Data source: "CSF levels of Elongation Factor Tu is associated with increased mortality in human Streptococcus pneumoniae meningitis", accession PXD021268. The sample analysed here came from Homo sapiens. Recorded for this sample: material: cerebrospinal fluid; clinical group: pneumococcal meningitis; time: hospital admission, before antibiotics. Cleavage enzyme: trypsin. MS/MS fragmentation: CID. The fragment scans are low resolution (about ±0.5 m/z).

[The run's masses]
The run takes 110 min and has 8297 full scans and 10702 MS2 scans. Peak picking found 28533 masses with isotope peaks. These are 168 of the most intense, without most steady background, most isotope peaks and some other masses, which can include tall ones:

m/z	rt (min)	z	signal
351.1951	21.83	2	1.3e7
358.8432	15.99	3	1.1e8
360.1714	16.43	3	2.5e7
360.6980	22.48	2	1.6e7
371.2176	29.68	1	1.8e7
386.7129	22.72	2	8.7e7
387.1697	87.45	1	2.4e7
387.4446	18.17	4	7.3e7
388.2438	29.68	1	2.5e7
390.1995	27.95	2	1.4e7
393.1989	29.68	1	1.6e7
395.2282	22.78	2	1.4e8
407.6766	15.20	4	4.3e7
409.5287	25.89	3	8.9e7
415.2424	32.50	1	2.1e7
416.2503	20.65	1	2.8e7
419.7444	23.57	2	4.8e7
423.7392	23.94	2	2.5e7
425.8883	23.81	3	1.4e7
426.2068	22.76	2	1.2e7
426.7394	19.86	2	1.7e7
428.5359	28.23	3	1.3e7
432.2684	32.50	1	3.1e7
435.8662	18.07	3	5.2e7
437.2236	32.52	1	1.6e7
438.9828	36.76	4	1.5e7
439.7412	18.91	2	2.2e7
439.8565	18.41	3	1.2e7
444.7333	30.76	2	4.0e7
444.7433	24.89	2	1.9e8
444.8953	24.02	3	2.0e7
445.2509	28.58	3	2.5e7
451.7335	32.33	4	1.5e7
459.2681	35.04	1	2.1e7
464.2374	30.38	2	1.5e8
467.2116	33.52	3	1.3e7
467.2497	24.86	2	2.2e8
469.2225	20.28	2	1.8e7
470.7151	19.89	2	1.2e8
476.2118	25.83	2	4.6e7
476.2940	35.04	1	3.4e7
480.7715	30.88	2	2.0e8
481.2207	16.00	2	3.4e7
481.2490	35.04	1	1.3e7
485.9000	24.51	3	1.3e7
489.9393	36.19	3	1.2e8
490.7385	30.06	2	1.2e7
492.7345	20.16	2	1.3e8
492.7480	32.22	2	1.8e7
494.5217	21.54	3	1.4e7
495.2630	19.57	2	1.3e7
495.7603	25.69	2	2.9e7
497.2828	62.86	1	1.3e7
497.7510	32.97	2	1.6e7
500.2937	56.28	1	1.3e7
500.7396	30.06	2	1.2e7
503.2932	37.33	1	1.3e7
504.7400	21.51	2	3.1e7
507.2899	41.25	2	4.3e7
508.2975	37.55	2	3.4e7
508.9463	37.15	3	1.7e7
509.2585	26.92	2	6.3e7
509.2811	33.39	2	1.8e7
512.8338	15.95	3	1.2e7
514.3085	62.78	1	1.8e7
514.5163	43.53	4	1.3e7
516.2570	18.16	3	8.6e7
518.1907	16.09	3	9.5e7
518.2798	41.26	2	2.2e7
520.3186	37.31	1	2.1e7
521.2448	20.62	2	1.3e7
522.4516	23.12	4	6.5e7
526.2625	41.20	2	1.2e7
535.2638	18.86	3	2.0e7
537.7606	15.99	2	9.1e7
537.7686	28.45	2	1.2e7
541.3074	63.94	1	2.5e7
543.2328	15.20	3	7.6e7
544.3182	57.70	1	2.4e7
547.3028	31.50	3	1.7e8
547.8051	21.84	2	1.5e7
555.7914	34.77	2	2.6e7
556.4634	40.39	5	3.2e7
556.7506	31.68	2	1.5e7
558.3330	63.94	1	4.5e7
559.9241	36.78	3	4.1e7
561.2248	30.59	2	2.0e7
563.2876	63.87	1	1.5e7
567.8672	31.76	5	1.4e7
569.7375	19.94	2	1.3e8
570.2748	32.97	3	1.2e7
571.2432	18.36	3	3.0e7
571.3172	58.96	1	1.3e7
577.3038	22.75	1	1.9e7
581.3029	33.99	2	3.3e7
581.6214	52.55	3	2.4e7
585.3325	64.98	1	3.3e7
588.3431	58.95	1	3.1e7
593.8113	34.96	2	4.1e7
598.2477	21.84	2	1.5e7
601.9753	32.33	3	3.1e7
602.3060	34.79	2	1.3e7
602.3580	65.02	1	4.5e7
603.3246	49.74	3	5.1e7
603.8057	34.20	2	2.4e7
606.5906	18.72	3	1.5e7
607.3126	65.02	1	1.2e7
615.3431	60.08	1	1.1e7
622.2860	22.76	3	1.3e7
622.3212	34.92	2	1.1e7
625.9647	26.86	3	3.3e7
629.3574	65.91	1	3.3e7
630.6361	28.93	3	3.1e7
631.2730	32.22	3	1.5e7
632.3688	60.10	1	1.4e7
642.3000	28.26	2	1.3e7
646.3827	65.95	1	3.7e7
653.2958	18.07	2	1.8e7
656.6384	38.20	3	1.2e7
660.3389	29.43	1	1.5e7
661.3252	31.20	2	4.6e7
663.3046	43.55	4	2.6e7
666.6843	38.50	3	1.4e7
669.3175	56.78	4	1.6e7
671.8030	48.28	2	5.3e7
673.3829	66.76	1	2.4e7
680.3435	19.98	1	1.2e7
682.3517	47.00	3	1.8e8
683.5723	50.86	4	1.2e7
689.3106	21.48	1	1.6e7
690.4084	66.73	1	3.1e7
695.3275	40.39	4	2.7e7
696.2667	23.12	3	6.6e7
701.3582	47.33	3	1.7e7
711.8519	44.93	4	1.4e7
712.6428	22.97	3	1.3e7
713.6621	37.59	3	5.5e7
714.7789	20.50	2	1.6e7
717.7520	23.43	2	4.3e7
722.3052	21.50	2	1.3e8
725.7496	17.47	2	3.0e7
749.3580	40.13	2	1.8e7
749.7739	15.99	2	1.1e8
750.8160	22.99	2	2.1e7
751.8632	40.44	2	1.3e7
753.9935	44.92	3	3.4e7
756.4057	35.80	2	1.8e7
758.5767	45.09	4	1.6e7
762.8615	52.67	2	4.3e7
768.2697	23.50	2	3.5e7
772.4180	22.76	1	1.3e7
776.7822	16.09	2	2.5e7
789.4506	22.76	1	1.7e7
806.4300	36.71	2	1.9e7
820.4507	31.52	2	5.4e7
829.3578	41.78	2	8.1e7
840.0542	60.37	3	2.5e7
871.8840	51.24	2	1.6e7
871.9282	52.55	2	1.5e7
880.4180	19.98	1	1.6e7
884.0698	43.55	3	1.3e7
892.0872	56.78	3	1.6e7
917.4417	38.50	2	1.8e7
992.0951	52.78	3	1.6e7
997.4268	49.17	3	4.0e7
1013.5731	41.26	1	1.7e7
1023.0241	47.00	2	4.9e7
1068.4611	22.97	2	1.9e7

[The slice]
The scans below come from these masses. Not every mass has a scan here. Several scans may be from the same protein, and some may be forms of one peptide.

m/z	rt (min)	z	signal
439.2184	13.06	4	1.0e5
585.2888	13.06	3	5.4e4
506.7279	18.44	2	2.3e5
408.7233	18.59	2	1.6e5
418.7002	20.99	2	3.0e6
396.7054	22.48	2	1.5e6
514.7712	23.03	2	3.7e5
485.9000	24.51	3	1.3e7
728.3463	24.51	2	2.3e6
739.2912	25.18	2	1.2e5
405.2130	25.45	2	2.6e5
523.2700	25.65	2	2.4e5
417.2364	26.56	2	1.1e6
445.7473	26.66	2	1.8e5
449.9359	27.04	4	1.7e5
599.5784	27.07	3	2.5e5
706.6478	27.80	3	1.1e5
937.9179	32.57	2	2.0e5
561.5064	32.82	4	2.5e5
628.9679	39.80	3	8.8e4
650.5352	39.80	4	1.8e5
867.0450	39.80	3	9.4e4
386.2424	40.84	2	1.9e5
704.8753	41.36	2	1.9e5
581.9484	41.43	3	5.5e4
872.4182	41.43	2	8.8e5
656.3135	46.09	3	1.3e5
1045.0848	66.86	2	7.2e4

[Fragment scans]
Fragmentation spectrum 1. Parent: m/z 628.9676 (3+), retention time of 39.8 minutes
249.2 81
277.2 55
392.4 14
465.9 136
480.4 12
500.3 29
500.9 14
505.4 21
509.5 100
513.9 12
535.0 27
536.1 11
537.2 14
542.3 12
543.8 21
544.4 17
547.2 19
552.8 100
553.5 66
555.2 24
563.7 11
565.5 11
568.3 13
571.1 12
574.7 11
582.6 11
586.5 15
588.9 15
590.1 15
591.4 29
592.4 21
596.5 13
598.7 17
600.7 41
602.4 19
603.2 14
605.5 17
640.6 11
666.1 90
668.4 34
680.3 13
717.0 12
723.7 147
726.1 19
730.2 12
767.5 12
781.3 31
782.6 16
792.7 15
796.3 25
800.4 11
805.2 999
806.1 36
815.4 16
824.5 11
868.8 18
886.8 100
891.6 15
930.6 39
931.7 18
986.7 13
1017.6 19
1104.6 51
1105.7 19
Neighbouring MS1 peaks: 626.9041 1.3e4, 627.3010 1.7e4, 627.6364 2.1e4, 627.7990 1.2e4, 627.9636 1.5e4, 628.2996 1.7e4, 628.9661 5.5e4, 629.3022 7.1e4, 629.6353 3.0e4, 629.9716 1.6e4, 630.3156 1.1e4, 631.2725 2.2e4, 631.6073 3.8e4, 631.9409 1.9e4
Leading candidate: LYYDLISSPDIHGTYK
Confidence: firm
Peaks accounted for:
- 805.2: y14 2+
- 723.7: y13 2+
- 465.9: y8 2+
- 509.5: y9 2+
- 886.8: y15 2+
- 552.8: y10 2+
- 666.1: y12 2+
- 249.2: a2
- 277.2: b2
- 1104.6: y10
- 930.6: y8
- 668.4: b5
- 781.3: b6
- 500.3: y9-H2O 2+
- 591.4: y15 3+
- 555.2: b4
- 543.8: y10-H2O 2+
- 1105.7: y10 isotope
- 931.7: y8 isotope

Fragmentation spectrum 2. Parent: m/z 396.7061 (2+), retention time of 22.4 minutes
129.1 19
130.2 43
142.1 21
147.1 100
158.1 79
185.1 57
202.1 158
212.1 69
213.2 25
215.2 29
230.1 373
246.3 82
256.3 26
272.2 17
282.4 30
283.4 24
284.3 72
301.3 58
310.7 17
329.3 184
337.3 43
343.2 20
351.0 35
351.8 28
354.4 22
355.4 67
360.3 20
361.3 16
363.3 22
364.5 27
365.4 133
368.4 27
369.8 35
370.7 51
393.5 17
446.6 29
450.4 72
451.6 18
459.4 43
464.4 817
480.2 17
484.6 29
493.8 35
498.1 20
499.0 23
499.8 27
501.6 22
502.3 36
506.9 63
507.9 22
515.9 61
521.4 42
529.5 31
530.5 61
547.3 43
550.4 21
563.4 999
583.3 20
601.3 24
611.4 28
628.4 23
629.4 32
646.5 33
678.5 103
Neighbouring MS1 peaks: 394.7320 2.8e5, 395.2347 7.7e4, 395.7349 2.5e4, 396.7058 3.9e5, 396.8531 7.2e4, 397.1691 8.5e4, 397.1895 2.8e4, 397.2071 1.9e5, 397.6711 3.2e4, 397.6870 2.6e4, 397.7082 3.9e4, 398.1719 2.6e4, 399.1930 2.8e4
Leading candidate: [Carbamidomethyl]-GDVAFVK
Confidence: tentative
Runners-up: GD[Carbamidomethyl]VAFVK [speculative]
Fragments explained for the first candidate:
- 563.4: y5
- 464.4: y4
- 230.1: b2
- 329.3: b3
- 202.1: a2
- 678.5: y6
- 147.1: y1
- 246.3: y2
- 212.1: b2-H2O
- 301.3: a3
- 547.3: b5
- 628.4: b6-H2O

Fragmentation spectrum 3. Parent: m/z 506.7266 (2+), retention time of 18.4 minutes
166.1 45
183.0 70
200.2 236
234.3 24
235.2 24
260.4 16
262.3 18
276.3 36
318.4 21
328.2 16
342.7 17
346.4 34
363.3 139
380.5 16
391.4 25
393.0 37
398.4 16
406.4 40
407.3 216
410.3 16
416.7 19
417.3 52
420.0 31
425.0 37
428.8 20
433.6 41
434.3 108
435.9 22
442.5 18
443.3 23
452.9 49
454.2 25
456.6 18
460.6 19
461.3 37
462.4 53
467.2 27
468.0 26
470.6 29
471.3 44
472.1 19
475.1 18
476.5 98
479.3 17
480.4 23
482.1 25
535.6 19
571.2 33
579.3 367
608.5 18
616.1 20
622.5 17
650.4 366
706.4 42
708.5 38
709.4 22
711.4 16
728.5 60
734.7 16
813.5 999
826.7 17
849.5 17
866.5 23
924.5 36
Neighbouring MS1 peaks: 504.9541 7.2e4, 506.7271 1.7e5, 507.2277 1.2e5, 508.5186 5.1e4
Leading candidate: AQYAPGYDK
Confidence: firm
Peaks accounted for:
- 813.5: y7
- 579.3: y5
- 650.4: y6
- 200.2: b2
- 407.3: y3-H2O or y7 2+
- 363.3: b3
- 434.3: b4
- 417.3: b4-NH3
- 471.3: y8 2+
- 924.5: y8-NH3
- 346.4: b3-NH3
- 866.5: b8
- 262.3: y2

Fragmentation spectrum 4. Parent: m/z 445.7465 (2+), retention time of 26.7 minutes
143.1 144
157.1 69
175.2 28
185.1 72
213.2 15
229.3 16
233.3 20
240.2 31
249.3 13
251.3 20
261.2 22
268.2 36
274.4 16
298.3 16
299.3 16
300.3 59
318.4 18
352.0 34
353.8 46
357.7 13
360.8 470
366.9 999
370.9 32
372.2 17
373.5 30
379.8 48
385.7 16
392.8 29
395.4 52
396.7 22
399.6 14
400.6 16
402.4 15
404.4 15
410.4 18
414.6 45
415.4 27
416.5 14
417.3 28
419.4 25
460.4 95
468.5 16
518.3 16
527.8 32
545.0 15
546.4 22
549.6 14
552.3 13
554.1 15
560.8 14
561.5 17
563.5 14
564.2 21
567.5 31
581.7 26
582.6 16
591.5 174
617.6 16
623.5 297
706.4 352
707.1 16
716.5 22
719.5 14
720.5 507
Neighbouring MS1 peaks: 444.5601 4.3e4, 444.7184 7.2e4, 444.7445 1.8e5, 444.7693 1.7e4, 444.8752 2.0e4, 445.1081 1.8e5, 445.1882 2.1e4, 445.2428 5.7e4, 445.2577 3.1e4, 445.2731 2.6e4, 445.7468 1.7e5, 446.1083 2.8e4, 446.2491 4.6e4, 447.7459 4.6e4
Leading candidate: [Carbamidomethyl]-LPYSVVR
Confidence: fair
Runners-up: [Carbamidomethyl]-IPYSVVR [speculative]
Fragments explained for the first candidate:
- 720.5: y6
- 360.8: y6 2+
- 623.5: y5
- 143.1: a1
- 460.4: y4
- 157.1: y1-H2O
- 268.2: b2
- 240.2: a2
- 175.2: y1
- 716.5: b6

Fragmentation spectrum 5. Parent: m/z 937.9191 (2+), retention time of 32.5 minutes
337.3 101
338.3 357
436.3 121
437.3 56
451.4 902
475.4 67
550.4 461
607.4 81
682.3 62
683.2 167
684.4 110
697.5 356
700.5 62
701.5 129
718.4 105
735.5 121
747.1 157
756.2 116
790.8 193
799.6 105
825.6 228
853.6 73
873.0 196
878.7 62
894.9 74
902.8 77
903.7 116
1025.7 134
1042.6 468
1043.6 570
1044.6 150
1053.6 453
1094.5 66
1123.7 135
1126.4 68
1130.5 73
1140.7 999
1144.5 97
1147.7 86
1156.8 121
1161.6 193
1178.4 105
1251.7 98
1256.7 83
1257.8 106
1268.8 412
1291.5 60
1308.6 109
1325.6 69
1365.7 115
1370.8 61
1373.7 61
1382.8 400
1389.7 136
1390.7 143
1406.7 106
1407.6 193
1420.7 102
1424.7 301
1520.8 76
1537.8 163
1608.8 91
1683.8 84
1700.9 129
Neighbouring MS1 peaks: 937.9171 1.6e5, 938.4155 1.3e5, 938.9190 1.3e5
Leading candidate: YNSQNQSNNQFVLYR
Confidence: firm
Peaks accounted for:
- 1140.7: y9
- 451.4: y3
- 550.4: y4
- 1053.6: y8
- 1268.8: y10
- 1382.8: y11
- 338.3: y2
- 697.5: y5
- 1424.7: b12
- 825.6: y6
- 1407.6: b12-NH3
- 1161.6: b10-NH3
- 1537.8: b13
- 747.1: y12-H2O 2+
- 1123.7: y9-NH3
- 1700.9: b14
- 735.5: b6
- 756.2: y12 2+
- 1365.7: y11-NH3
- 1308.6: b11-NH3
- 1406.7: b12-H2O
- 718.4: b6-NH3
- 799.6: y13 2+
- 1178.4: b10
- 337.3: a3
- 1251.7: y10-NH3
- 1683.8: b14-NH3
- 607.4: b5
- 1520.8: b13-NH3
- 1325.6: b11
- 475.4: b4-H2O

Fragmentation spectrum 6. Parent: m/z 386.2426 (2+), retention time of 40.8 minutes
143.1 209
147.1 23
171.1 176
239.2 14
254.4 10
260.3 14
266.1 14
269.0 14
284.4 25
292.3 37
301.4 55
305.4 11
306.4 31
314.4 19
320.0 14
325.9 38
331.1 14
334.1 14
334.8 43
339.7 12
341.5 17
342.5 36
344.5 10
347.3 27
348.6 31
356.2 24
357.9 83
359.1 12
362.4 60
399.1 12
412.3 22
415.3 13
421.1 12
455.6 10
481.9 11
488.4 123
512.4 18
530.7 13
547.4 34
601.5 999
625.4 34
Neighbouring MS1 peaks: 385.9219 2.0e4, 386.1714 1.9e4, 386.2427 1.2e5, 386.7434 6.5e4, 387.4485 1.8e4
Leading candidate: GLLLDLK
Confidence: speculative
Runners-up: GLILDLK [speculative]; GLILDIK [speculative]
Fragments explained for the first candidate:
- 601.5: y5
- 143.1: a2
- 171.1: b2
- 488.4: y4
- 357.9: y6 2+
- 301.4: y5 2+
- 292.3: y5-H2O 2+
- 625.4: b6
- 147.1: y1

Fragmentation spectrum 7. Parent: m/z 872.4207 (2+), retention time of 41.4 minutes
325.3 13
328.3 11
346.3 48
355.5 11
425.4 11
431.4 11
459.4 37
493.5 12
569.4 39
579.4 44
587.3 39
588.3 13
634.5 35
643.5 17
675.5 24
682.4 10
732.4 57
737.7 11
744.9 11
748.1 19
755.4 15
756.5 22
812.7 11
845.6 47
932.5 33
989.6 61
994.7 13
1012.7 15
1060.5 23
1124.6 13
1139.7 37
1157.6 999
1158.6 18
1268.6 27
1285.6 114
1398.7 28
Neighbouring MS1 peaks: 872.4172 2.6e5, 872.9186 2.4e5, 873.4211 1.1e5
Leading candidate: TMLLQPAGSLGSYSYR
Confidence: firm
Peaks accounted for:
- 1157.6: y11
- 1285.6: y12
- 989.6: y9
- 732.4: y6
- 346.3: b3
- 845.6: y7
- 579.4: y11 2+
- 569.4: b5-H2O
- 587.3: b5
- 459.4: b4
- 634.5: y12-H2O 2+
- 932.5: y8
- 1398.7: y13
- 1268.6: y12-NH3
- 675.5: y5
- 1060.5: y10
- 756.5: y14 2+
- 1158.6: y11 isotope
- 1012.7: b10
- 425.4: y3

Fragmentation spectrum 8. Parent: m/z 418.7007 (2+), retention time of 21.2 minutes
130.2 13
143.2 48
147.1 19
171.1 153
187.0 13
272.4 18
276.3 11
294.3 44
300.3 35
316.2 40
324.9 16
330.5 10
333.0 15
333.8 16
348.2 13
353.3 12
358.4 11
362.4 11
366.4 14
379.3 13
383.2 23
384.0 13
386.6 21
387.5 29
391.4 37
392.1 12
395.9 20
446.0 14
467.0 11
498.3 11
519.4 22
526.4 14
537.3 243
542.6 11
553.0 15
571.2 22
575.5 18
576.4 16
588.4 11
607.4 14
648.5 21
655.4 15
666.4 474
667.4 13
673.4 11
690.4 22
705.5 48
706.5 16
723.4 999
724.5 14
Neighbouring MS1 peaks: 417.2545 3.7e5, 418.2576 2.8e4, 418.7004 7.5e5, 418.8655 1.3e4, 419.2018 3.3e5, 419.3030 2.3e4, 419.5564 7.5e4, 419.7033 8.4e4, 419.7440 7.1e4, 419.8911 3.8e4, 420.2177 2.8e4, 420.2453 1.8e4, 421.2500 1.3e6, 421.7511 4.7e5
Leading candidate: [Delta:H(2)C(2)]-SGYLAGDK
Confidence: speculative
Peaks accounted for:
- 723.4: y7
- 666.4: y6
- 171.1: b2
- 143.2: a2
- 705.5: y7-H2O
- 316.2: b3-H2O
- 690.4: b7
- 648.5: y6-H2O
- 706.5: y7-H2O isotope
- 724.5: y7 isotope
- 667.4: y6 isotope

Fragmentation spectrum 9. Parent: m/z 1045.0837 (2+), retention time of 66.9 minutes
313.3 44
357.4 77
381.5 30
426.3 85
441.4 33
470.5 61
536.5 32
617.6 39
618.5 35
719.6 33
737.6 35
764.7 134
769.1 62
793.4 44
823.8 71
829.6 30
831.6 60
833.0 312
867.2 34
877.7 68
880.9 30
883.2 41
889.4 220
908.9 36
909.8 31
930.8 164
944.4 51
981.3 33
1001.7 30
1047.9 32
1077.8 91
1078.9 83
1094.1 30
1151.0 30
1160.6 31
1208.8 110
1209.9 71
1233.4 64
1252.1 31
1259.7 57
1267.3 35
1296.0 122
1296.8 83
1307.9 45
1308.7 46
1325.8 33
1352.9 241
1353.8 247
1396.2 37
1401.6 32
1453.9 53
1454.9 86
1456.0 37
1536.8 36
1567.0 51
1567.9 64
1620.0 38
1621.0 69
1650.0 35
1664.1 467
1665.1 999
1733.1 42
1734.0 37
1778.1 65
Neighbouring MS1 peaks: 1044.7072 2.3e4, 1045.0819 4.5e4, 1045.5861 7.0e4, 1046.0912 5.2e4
Leading candidate: IAQLPLTGSMSIIFFLPLK
Confidence: firm
Peaks accounted for:
- 1664.1: y15
- 833.0: y15 2+
- 1353.8: y12 isotope
- 1352.9: y12
- 889.4: y16 2+
- 764.7: y6
- 1296.0: y11
- 1208.8: y10
- 1077.8: y9
- 1454.9: b14-H2O
- 426.3: b4
- 1296.8: y11 isotope
- 357.4: y3
- 1209.9: y10 isotope
- 877.7: y7
- 470.5: y4
- 1453.9: y13
- 1567.0: y14
- 1308.7: b13-NH3
- 1307.9: b13-H2O
- 313.3: b3
- 1733.1: b16
- 617.6: y5
- 1620.0: b15
- 1734.0: b16 isotope
- 737.6: b7
- 719.6: b7-H2O
- 1325.8: b13

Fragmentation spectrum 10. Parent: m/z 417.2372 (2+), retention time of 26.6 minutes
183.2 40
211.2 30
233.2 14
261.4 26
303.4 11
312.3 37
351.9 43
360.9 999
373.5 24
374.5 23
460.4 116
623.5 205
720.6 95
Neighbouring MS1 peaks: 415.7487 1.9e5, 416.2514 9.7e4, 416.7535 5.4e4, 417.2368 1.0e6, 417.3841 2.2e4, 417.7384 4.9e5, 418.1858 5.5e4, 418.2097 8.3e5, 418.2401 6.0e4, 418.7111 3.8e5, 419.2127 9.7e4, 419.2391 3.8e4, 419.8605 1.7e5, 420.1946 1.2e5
Leading candidate: LPYSVVR
Confidence: tentative
Runners-up: IPYSVVR [tentative]
Fragments explained for the first candidate:
- 360.9: y6 2+
- 623.5: y5
- 460.4: y4
- 720.6: y6
- 351.9: y6-H2O 2+
- 183.2: a2
- 312.3: y5 2+
- 211.2: b2
- 373.5: y3

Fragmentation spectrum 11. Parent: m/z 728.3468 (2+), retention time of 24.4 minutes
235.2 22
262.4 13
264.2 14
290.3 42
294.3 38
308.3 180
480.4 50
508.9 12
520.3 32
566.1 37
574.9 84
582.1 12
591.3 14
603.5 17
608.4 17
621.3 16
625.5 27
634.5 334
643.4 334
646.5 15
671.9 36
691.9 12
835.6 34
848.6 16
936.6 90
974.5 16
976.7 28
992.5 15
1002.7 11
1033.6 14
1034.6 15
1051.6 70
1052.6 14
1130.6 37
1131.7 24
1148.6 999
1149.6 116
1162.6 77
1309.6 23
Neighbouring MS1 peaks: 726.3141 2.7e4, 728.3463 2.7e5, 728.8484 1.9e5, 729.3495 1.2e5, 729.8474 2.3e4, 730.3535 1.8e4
Leading candidate: LGHPDTLNQGEFK
Confidence: firm
Peaks accounted for:
- 1148.6: y10
- 634.5: y11-H2O 2+
- 643.4: y11 2+
- 308.3: b3
- 1149.6: y10 isotope
- 936.6: y8
- 574.9: y10 2+
- 1162.6: b11
- 1051.6: y9
- 480.4: y4
- 290.3: b3-H2O
- 294.3: y2
- 566.1: y10-H2O 2+
- 1130.6: y10-H2O
- 671.9: y12 2+
- 835.6: y7
- 520.3: b5
- 976.7: b9
- 1131.7: y10-H2O isotope
- 1309.6: b12
- 608.4: y5
- 1052.6: y9 isotope

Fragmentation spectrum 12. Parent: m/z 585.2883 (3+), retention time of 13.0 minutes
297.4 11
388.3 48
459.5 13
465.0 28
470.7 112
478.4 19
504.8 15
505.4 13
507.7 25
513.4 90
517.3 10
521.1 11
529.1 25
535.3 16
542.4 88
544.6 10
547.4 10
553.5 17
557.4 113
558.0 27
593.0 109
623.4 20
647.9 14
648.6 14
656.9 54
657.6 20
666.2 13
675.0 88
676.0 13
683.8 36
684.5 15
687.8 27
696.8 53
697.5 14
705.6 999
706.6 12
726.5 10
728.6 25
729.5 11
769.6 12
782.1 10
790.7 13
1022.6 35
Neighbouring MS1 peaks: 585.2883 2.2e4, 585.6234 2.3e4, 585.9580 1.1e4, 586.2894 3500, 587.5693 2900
Leading candidate: ESKPQAGTARPQDVNR
Confidence: firm
Peaks accounted for:
- 705.6: y13 2+
- 557.4: y10 2+
- 470.7: y13 3+
- 593.0: y11 2+
- 513.4: y14 3+
- 675.0: b13-H2O 2+
- 542.4: y15 3+ or a5
- 656.9: y12 2+
- 388.3: y3
- 683.8: b13 2+
- 728.6: y6
- 529.1: y9 2+
- 623.4: b6-H2O
- 729.5: y6 isotope

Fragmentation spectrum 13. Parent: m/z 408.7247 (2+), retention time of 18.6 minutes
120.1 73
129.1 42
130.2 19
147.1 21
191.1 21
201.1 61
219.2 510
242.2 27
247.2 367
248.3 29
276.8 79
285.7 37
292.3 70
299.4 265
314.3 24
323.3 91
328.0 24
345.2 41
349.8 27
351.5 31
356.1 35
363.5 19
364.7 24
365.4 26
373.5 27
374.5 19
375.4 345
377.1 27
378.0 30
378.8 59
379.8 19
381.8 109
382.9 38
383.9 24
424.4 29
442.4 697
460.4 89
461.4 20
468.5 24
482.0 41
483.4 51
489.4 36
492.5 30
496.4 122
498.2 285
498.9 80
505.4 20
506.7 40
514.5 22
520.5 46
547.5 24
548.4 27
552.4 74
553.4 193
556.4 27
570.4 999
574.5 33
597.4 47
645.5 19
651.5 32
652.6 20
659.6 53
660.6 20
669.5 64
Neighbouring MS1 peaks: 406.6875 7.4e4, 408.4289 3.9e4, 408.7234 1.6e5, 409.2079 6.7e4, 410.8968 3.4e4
Leading candidate: FVQPPTK
Confidence: firm
Peaks accounted for:
- 570.4: y5
- 442.4: y4
- 219.2: a2
- 247.2: b2
- 375.4: b3
- 553.4: y5-NH3
- 669.5: y6
- 345.2: y3
- 651.5: y6-H2O
- 424.4: y4-H2O
- 147.1: y1

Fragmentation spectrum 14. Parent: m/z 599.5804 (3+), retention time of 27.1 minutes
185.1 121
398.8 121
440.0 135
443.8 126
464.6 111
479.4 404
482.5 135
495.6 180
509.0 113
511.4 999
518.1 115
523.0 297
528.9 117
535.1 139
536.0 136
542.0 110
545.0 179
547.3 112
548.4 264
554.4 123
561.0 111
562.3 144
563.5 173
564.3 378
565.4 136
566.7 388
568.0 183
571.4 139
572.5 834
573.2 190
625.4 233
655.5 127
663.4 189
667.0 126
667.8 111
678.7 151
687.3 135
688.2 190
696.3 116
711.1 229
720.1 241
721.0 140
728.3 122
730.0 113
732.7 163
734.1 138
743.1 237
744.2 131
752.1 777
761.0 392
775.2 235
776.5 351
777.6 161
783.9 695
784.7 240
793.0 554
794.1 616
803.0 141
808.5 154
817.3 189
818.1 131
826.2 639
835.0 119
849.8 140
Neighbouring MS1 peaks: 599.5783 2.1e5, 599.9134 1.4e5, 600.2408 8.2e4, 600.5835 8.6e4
Leading candidate: VIEHIM[Oxidation]EDLDTNADK with a calcium ion in place of two protons (+37.947 Da); the site is not settled
Confidence: good
Peaks accounted for:
- 511.4: b8 2+
- 826.2: b14 2+
- 793.0: y13 2+
- 479.4: b4
- 566.7: y14 3+
- 776.5: y7
- 548.4: y5
- 625.4: b10 2+
- 663.4: y6
- 568.0: b9 2+
- 777.6: y7 isotope
- 849.8: y14 2+
- 728.3: y12 2+

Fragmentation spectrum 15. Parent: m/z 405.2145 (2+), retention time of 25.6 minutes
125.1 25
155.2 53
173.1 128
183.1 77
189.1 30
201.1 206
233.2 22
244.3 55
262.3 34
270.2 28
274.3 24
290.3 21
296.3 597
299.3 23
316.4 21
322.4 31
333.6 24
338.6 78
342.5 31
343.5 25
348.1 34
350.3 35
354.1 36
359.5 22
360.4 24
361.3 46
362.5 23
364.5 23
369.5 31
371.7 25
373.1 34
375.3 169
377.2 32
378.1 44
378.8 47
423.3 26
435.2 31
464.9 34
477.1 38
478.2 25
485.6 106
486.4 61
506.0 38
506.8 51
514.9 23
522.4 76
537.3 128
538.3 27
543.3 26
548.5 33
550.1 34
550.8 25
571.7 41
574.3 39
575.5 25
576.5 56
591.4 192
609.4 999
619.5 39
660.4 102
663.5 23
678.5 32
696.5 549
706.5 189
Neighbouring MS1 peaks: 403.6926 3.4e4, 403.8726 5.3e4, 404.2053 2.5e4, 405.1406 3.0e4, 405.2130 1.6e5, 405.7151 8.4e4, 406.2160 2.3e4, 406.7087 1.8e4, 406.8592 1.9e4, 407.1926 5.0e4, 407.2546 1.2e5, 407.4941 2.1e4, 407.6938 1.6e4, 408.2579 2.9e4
Leading candidate: LSSFIDK
Confidence: firm
Peaks accounted for:
- 609.4: y5
- 296.3: y5-H2O 2+
- 696.5: y6
- 201.1: b2
- 591.4: y5-H2O
- 375.3: y3
- 173.1: a2
- 183.1: b2-H2O
- 522.4: y4
- 262.3: y2
- 548.5: b5
- 678.5: y6-H2O
- 270.2: b3-H2O
- 663.5: b6

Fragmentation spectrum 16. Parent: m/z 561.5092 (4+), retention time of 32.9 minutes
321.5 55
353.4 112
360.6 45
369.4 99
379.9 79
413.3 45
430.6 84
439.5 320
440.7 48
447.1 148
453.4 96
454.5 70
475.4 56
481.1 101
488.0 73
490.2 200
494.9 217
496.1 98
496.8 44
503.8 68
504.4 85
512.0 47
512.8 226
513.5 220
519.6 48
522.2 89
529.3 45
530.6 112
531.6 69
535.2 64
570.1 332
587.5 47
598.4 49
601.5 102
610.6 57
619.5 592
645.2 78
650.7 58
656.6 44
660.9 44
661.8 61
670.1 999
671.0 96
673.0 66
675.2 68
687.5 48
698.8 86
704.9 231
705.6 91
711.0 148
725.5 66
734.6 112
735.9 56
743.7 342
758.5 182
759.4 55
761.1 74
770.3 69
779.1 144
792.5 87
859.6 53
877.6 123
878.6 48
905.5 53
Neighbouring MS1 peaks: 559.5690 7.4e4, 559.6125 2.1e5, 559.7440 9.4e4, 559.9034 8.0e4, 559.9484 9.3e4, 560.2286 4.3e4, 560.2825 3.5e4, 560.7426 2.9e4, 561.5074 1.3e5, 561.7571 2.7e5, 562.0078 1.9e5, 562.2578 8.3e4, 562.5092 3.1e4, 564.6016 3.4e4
Leading candidate: [Carbamidomethyl]-LYHSEAFTVNFGDTEEAKK
Confidence: speculative
Runners-up: LYH[Carbamidomethyl]SEAFTVNFGDTEEAKK [speculative]; LYHSE[Carbamidomethyl]AFTVNFGDTEEAKK [speculative]
Fragments explained for the first candidate:
- 670.1: y12 2+
- 619.5: y11 2+
- 743.7: y13 2+
- 570.1: y10 2+
- 439.5: y8 2+
- 512.8: y9 2+
- 758.5: b6
- 779.1: y14 2+
- 877.6: y8
- 734.6: y13-H2O 2+
- 353.4: y6 2+
- 601.5: b10-H2O 2+
- 453.4: b7 2+ or b3-H2O
- 705.6: y6
- 475.4: y4
- 759.4: b6 isotope
- 905.5: b7
- 878.6: y8 isotope

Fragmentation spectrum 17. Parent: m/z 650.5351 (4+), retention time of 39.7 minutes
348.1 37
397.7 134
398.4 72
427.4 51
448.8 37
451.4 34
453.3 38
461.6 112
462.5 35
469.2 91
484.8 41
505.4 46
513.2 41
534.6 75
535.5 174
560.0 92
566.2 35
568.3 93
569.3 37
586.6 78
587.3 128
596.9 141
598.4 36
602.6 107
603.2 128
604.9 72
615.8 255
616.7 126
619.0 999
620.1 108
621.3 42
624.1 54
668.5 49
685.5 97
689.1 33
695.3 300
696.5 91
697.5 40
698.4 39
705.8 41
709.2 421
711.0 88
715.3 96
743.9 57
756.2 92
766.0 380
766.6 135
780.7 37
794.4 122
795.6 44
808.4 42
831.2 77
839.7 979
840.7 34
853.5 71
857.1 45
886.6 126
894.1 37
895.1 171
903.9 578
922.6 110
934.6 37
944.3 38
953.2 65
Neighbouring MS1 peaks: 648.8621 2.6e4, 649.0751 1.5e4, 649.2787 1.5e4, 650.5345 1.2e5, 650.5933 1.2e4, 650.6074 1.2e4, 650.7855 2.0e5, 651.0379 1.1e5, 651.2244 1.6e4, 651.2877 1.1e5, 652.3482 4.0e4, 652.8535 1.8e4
Leading candidate: SHEDPEVQFNWYVDGVEVHNAK
Confidence: firm
Peaks accounted for:
- 839.7: y14 2+
- 903.9: y15 2+
- 709.2: y12 2+
- 766.0: y13 2+
- 695.3: b6
- 615.8: y11 2+
- 535.5: b9 2+
- 397.7: b7 2+
- 794.4: b7
- 922.6: b8
- 685.5: b11 2+
- 568.3: y5
- 469.2: b4 or y4
- 696.5: b6 isotope
- 853.5: y8
- 953.2: y16 2+
- 795.6: b7 isotope
- 569.3: y5 isotope
- 566.2: b5

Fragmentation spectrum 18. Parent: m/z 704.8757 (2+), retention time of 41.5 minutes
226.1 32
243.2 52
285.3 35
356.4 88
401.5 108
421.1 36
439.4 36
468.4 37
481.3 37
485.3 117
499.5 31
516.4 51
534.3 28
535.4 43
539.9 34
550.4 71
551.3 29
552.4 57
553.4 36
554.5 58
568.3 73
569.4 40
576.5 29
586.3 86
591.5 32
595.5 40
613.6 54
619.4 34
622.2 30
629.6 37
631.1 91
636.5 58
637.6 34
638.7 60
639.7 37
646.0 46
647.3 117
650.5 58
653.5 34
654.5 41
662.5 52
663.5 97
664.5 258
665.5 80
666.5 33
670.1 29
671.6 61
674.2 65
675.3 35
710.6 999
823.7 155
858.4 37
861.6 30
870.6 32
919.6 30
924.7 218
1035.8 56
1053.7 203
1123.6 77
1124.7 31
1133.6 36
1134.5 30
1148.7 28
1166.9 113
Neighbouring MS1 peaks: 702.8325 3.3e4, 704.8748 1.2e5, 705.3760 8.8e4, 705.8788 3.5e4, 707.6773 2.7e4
Leading candidate: NQLETLPPDLLR
Confidence: firm
Peaks accounted for:
- 710.6: y6
- 924.7: y8
- 1053.7: y9
- 823.7: y7
- 485.3: b4
- 1166.9: y10
- 401.5: y3
- 356.4: b3
- 586.3: b5
- 568.3: b5-H2O
- 1035.8: y9-H2O
- 613.6: y5
- 243.2: b2
- 516.4: y4
- 595.5: y5-H2O
- 468.4: b4-NH3
- 226.1: b2-NH3
- 499.5: y4-NH3
- 1148.7: y10-H2O

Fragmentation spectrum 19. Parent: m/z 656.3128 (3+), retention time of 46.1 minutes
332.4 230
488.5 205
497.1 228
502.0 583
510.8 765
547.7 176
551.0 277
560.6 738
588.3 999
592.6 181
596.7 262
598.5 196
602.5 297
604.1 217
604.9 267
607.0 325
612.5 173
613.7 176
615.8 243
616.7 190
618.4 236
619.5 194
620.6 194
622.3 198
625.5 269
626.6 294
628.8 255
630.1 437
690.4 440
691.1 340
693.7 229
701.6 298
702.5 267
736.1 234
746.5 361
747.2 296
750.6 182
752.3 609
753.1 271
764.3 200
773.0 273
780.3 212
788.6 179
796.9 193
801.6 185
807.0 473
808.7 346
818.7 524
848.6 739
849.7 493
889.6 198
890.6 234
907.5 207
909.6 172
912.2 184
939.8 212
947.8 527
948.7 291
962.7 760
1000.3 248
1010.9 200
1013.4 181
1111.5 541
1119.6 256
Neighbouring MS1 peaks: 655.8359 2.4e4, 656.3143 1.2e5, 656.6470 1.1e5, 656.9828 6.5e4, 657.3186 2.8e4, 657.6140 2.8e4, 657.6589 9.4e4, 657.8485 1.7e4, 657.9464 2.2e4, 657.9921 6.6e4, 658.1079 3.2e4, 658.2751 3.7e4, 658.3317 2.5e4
Leading candidate: [Carbamidomethyl]-AQGFTEDTIVFLPQTDK
Confidence: speculative
Runners-up: AQGFTE[Carbamidomethyl]DTIVFLPQTDK [speculative]
Fragments explained for the first candidate:
- 588.3: y5
- 510.8: b9 2+
- 848.6: y7
- 560.6: b10 2+
- 502.0: b9-H2O 2+
- 947.8: y8
- 849.7: y7 isotope
- 690.4: b12 2+
- 701.6: y6
- 948.7: y8 isotope
- 1119.6: b10
- 907.5: b8

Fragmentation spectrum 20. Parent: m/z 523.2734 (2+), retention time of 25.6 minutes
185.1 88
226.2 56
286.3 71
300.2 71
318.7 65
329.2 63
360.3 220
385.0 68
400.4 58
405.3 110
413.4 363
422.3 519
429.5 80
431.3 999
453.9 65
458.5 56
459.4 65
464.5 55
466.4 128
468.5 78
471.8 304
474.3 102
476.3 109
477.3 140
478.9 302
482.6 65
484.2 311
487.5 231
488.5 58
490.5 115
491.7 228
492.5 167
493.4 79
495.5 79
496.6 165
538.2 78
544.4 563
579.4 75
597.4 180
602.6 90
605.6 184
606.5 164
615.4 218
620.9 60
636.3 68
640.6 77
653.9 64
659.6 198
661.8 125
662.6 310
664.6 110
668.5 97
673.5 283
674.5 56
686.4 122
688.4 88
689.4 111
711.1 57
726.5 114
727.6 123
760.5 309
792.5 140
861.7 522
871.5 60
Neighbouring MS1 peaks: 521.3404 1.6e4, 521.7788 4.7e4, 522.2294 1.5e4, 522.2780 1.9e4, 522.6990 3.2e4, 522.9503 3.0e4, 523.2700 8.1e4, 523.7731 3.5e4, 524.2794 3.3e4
Leading candidate: ALTSELANAR
Confidence: firm
Peaks accounted for:
- 431.3: y4
- 544.4: y5
- 861.7: y8
- 413.4: y4-H2O
- 760.5: y7
- 673.5: y6
- 360.3: y3
- 615.4: b6
- 597.4: b6-H2O
- 686.4: b7
- 668.5: b7-H2O
- 185.1: b2
- 286.3: b3
- 871.5: b9
- 674.5: y6 isotope

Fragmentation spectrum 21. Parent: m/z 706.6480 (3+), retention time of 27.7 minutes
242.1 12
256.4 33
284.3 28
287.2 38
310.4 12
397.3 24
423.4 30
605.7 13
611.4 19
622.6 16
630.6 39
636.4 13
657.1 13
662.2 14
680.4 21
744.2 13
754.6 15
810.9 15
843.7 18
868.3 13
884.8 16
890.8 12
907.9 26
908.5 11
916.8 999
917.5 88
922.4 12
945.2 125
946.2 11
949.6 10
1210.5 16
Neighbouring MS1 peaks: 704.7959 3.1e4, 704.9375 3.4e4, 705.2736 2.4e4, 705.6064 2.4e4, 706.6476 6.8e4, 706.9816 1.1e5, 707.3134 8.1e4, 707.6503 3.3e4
Leading candidate: [Carbamidomethyl]-TQPNLDNC[Carbamidomethyl]PFHDQPHLK
Confidence: speculative
Peaks accounted for:
- 916.8: y15 2+
- 287.2: b2
- 397.3: y3

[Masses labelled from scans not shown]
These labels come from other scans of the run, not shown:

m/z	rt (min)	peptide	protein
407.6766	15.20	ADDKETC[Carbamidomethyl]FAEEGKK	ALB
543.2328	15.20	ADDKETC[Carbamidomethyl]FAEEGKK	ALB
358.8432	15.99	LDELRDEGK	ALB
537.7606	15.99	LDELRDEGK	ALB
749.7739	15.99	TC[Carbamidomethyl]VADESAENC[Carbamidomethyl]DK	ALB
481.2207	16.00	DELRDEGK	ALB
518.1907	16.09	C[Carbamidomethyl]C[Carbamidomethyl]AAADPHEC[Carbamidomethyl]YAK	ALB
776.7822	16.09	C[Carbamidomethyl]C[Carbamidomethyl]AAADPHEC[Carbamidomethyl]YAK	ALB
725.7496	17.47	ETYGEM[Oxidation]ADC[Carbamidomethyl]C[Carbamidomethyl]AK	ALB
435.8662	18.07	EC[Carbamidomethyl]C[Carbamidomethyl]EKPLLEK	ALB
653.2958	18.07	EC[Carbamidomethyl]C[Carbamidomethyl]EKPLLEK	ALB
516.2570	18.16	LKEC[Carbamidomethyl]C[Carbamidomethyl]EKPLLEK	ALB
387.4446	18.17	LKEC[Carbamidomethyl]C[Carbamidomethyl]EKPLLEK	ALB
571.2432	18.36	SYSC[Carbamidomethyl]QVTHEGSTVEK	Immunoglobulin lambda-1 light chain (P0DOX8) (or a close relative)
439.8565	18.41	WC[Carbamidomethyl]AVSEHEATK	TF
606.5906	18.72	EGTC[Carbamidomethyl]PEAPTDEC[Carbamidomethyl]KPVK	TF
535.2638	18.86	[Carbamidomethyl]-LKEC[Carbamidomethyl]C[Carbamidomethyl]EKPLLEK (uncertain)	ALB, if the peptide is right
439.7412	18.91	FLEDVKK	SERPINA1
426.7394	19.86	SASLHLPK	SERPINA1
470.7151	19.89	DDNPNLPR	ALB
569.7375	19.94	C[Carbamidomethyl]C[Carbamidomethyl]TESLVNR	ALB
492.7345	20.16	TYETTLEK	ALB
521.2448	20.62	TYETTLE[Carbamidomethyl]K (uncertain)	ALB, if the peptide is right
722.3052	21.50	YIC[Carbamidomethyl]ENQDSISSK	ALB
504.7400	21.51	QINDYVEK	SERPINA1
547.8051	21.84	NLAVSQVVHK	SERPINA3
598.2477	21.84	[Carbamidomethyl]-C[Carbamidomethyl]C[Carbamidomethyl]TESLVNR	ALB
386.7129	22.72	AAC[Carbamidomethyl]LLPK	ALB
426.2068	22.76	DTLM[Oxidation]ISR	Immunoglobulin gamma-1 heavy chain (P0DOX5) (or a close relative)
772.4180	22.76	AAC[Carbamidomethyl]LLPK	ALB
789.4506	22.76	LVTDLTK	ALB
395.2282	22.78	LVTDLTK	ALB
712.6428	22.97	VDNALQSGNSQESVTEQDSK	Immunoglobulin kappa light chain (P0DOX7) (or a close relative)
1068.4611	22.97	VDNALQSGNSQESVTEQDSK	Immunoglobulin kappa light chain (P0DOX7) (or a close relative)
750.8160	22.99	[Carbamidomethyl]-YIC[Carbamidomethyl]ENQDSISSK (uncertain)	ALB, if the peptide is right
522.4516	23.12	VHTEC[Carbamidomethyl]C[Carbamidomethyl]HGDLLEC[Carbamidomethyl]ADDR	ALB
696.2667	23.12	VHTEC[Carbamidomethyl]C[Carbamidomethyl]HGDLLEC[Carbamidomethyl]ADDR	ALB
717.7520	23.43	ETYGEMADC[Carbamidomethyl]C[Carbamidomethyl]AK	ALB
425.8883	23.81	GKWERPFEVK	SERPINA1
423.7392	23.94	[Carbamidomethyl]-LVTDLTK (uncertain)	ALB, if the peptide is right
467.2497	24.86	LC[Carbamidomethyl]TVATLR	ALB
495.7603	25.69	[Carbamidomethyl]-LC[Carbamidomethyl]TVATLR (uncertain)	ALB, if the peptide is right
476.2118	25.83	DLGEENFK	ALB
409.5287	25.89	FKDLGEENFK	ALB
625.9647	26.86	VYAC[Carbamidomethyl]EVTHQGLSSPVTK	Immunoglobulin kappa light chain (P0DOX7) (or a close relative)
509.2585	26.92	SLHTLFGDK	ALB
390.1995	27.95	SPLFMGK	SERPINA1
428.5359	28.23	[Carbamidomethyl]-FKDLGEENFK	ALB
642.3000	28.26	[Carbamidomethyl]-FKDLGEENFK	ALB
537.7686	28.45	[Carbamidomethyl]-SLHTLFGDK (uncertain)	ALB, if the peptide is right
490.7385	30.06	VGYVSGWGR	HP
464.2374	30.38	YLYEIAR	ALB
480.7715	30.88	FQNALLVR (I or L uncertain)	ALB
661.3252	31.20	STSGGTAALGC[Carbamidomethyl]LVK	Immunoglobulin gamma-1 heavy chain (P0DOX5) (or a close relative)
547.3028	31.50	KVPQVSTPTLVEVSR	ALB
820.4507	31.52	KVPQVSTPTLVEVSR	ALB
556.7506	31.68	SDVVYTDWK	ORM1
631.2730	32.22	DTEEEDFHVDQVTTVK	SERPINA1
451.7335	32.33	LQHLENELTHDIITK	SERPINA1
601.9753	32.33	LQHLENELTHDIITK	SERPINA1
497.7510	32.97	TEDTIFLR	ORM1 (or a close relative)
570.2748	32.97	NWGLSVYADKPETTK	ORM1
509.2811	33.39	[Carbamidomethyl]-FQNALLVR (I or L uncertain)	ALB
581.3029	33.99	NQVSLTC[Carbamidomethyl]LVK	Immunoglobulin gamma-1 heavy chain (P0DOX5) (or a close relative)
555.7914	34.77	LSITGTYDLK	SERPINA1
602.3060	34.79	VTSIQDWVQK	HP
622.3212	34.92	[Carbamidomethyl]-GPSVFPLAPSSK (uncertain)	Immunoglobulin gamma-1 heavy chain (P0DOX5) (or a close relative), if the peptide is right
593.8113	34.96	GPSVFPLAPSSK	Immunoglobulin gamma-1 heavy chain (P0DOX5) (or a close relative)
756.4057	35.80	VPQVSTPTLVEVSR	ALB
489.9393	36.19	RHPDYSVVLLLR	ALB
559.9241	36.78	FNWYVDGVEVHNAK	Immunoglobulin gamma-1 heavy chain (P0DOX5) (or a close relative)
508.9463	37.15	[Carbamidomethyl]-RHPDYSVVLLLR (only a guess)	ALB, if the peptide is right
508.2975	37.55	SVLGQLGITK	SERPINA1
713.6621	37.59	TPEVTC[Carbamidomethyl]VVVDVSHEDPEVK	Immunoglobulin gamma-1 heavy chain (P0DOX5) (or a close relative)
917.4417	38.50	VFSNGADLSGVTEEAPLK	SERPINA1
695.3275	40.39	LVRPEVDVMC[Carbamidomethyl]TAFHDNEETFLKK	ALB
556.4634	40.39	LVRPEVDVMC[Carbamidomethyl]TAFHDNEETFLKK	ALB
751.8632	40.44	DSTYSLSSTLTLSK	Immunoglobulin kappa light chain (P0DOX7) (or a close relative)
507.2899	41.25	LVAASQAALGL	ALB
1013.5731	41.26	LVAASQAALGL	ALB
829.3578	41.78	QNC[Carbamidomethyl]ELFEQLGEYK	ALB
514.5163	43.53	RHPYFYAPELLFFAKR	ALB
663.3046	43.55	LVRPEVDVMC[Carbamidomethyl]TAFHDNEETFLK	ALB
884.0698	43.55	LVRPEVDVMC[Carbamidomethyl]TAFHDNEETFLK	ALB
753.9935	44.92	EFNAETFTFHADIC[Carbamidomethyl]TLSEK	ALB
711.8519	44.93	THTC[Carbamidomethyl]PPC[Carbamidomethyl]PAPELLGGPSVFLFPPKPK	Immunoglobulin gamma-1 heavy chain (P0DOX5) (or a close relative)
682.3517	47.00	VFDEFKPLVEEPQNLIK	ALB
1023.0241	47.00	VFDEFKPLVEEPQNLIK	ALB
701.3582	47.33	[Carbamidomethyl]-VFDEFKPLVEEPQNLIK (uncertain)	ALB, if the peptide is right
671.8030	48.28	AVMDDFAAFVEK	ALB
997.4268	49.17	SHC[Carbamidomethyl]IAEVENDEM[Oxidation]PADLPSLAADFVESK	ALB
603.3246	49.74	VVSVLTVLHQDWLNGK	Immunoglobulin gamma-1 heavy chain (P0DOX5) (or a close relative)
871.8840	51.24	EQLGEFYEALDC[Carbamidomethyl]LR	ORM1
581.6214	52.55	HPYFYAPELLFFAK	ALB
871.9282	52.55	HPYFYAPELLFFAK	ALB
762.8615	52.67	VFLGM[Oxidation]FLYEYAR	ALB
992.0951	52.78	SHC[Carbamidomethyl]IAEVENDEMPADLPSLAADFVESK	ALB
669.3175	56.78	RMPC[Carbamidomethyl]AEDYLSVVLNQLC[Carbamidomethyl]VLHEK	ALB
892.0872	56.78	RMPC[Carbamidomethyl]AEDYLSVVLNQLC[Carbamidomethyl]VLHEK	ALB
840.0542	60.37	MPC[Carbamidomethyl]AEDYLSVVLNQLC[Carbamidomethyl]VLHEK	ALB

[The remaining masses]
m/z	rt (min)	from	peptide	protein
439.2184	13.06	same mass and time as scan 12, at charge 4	ESKPQAGTARPQDVNR	IGFBP6
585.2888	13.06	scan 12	ESKPQAGTARPQDVNR	IGFBP6
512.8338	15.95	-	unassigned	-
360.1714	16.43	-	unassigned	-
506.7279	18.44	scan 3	AQYAPGYDK	CFB
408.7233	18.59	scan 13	FVQPPTK	KNG1
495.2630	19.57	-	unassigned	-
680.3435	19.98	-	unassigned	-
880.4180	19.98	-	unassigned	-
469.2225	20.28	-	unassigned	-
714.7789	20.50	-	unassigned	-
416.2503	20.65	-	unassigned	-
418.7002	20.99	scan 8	[Delta:H(2)C(2)]-SGYLAGDK (only a guess)	MSN, if the peptide is right
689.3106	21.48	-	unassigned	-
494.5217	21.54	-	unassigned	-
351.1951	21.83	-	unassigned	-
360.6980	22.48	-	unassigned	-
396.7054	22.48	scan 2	[Carbamidomethyl]-GDVAFVK (only a guess)	TF (or a close relative), if the peptide is right
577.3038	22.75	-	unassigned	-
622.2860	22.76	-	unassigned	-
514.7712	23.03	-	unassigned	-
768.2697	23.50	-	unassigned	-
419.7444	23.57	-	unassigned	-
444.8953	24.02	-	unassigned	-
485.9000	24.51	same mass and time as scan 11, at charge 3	LGHPDTLNQGEFK	S100A9
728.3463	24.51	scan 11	LGHPDTLNQGEFK	S100A9
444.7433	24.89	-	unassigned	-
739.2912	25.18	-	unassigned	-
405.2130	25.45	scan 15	LSSFIDK	GC
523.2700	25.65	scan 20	ALTSELANAR	MSN
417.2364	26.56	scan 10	LPYSVVR (I or L uncertain)	C3 (or a close relative)
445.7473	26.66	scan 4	[Carbamidomethyl]-LPYSVVR (I or L uncertain)	C3 (or a close relative)
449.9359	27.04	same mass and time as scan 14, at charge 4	VIEHIM[Oxidation]EDLDTNADK with a calcium ion in place of two protons (+37.947 Da); the site is not settled	S100A9
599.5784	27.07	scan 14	VIEHIM[Oxidation]EDLDTNADK, carrying a calcium ion in place of two protons (+37.947 Da) at an undetermined site	S100A9
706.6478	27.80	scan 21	[Carbamidomethyl]-TQPNLDNC[Carbamidomethyl]PFHDQPHLK (only a guess)	CST3, if the peptide is right
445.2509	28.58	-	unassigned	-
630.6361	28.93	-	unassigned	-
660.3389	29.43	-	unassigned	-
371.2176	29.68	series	likely a PEG-type polymer or detergent, in a series with steps of C2H4O	-
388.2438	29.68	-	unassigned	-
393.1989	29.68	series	likely a PEG-type polymer or detergent, in a series with steps of C2H4O	-
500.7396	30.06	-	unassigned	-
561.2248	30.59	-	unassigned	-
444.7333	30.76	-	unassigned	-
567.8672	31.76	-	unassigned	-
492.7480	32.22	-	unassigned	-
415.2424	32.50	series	likely a PEG-type polymer or detergent, in a series with steps of C2H4O	-
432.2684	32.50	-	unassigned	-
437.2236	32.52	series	likely a PEG-type polymer or detergent, in a series with steps of C2H4O	-
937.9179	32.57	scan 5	YNSQNQSNNQFVLYR	KNG1
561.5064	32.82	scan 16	[Carbamidomethyl]-LYHSEAFTVNFGDTEEAKK (only a guess)	SERPINA1, if the peptide is right
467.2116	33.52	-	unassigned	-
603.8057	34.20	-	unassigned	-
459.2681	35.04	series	likely a PEG-type polymer or detergent, in a series with steps of C2H4O	-
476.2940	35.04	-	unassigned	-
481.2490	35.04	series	likely a PEG-type polymer or detergent, in a series with steps of C2H4O	-
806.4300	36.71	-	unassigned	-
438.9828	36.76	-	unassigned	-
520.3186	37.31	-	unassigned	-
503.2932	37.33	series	likely a PEG-type polymer or detergent, in a series with steps of C2H4O	-
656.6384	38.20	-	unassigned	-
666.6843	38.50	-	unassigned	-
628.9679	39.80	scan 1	LYYDLISSPDIHGTYK	SERPINF1
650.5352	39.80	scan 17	SHEDPEVQFNWYVDGVEVHNAK	IGHG2
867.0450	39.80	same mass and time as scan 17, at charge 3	SHEDPEVQFNWYVDGVEVHNAK	IGHG2
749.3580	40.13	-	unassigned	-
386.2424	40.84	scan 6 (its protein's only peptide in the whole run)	GLLLDLK (I or L uncertain)	ATP2B1 (or a close relative) (rests on one peptide)
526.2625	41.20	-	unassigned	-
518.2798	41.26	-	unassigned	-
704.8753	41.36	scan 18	NQLETLPPDLLR	LRG1
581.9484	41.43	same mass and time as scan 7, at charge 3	TMLLQPAGSLGSYSYR	PTGDS
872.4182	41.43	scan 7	TMLLQPAGSLGSYSYR	PTGDS
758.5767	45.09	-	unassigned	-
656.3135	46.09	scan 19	[Carbamidomethyl]-AQGFTEDTIVFLPQTDK (only a guess)	PTGDS, if the peptide is right
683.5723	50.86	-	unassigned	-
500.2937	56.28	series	likely a PEG-type polymer or detergent, in a series with steps of C2H4O	-
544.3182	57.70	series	likely a PEG-type polymer or detergent, in a series with steps of C2H4O	-
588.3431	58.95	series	likely a PEG-type polymer or detergent, in a series with steps of C2H4O	-
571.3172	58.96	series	likely a PEG-type polymer or detergent, in a series with steps of C2H4O	-
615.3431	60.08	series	likely a PEG-type polymer or detergent, in a series with steps of C2H4O	-
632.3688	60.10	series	likely a PEG-type polymer or detergent, in a series with steps of C2H4O	-
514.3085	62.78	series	likely a PEG-type polymer or detergent, in a series with steps of C2H4O	-
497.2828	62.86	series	likely a PEG-type polymer or detergent, in a series with steps of C2H4O	-
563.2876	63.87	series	likely a PEG-type polymer or detergent, in a series with steps of C2H4O	-
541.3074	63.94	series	likely a PEG-type polymer or detergent, in a series with steps of C2H4O	-
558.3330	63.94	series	likely a PEG-type polymer or detergent, in a series with steps of C2H4O	-
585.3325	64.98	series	likely a PEG-type polymer or detergent, in a series with steps of C2H4O	-
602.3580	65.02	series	likely a PEG-type polymer or detergent, in a series with steps of C2H4O	-
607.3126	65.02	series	likely a PEG-type polymer or detergent, in a series with steps of C2H4O	-
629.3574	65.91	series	likely a PEG-type polymer or detergent, in a series with steps of C2H4O	-
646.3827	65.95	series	likely a PEG-type polymer or detergent, in a series with steps of C2H4O	-
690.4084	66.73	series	likely a PEG-type polymer or detergent, in a series with steps of C2H4O	-
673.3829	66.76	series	likely a PEG-type polymer or detergent, in a series with steps of C2H4O	-
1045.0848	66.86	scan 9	IAQLPLTGSMSIIFFLPLK	SERPINF1
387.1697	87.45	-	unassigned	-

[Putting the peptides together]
- Scans 1 and 9: 2 peptides of Pigment epithelium-derived factor (SERPINF1, P36955). These scans cover residues 108-123 and 263-281 of its 418 residues.
- Scans 5 and 13: 2 peptides of Kininogen-1 (KNG1, P01042). These scans cover residues 44-58 and 256-262 of its 644 residues.
- Scans 11 and 14: 2 peptides of Protein S100-A9 (S100A9, P06702). These scans cover residues 26-38 and 58-72 of its 114 residues.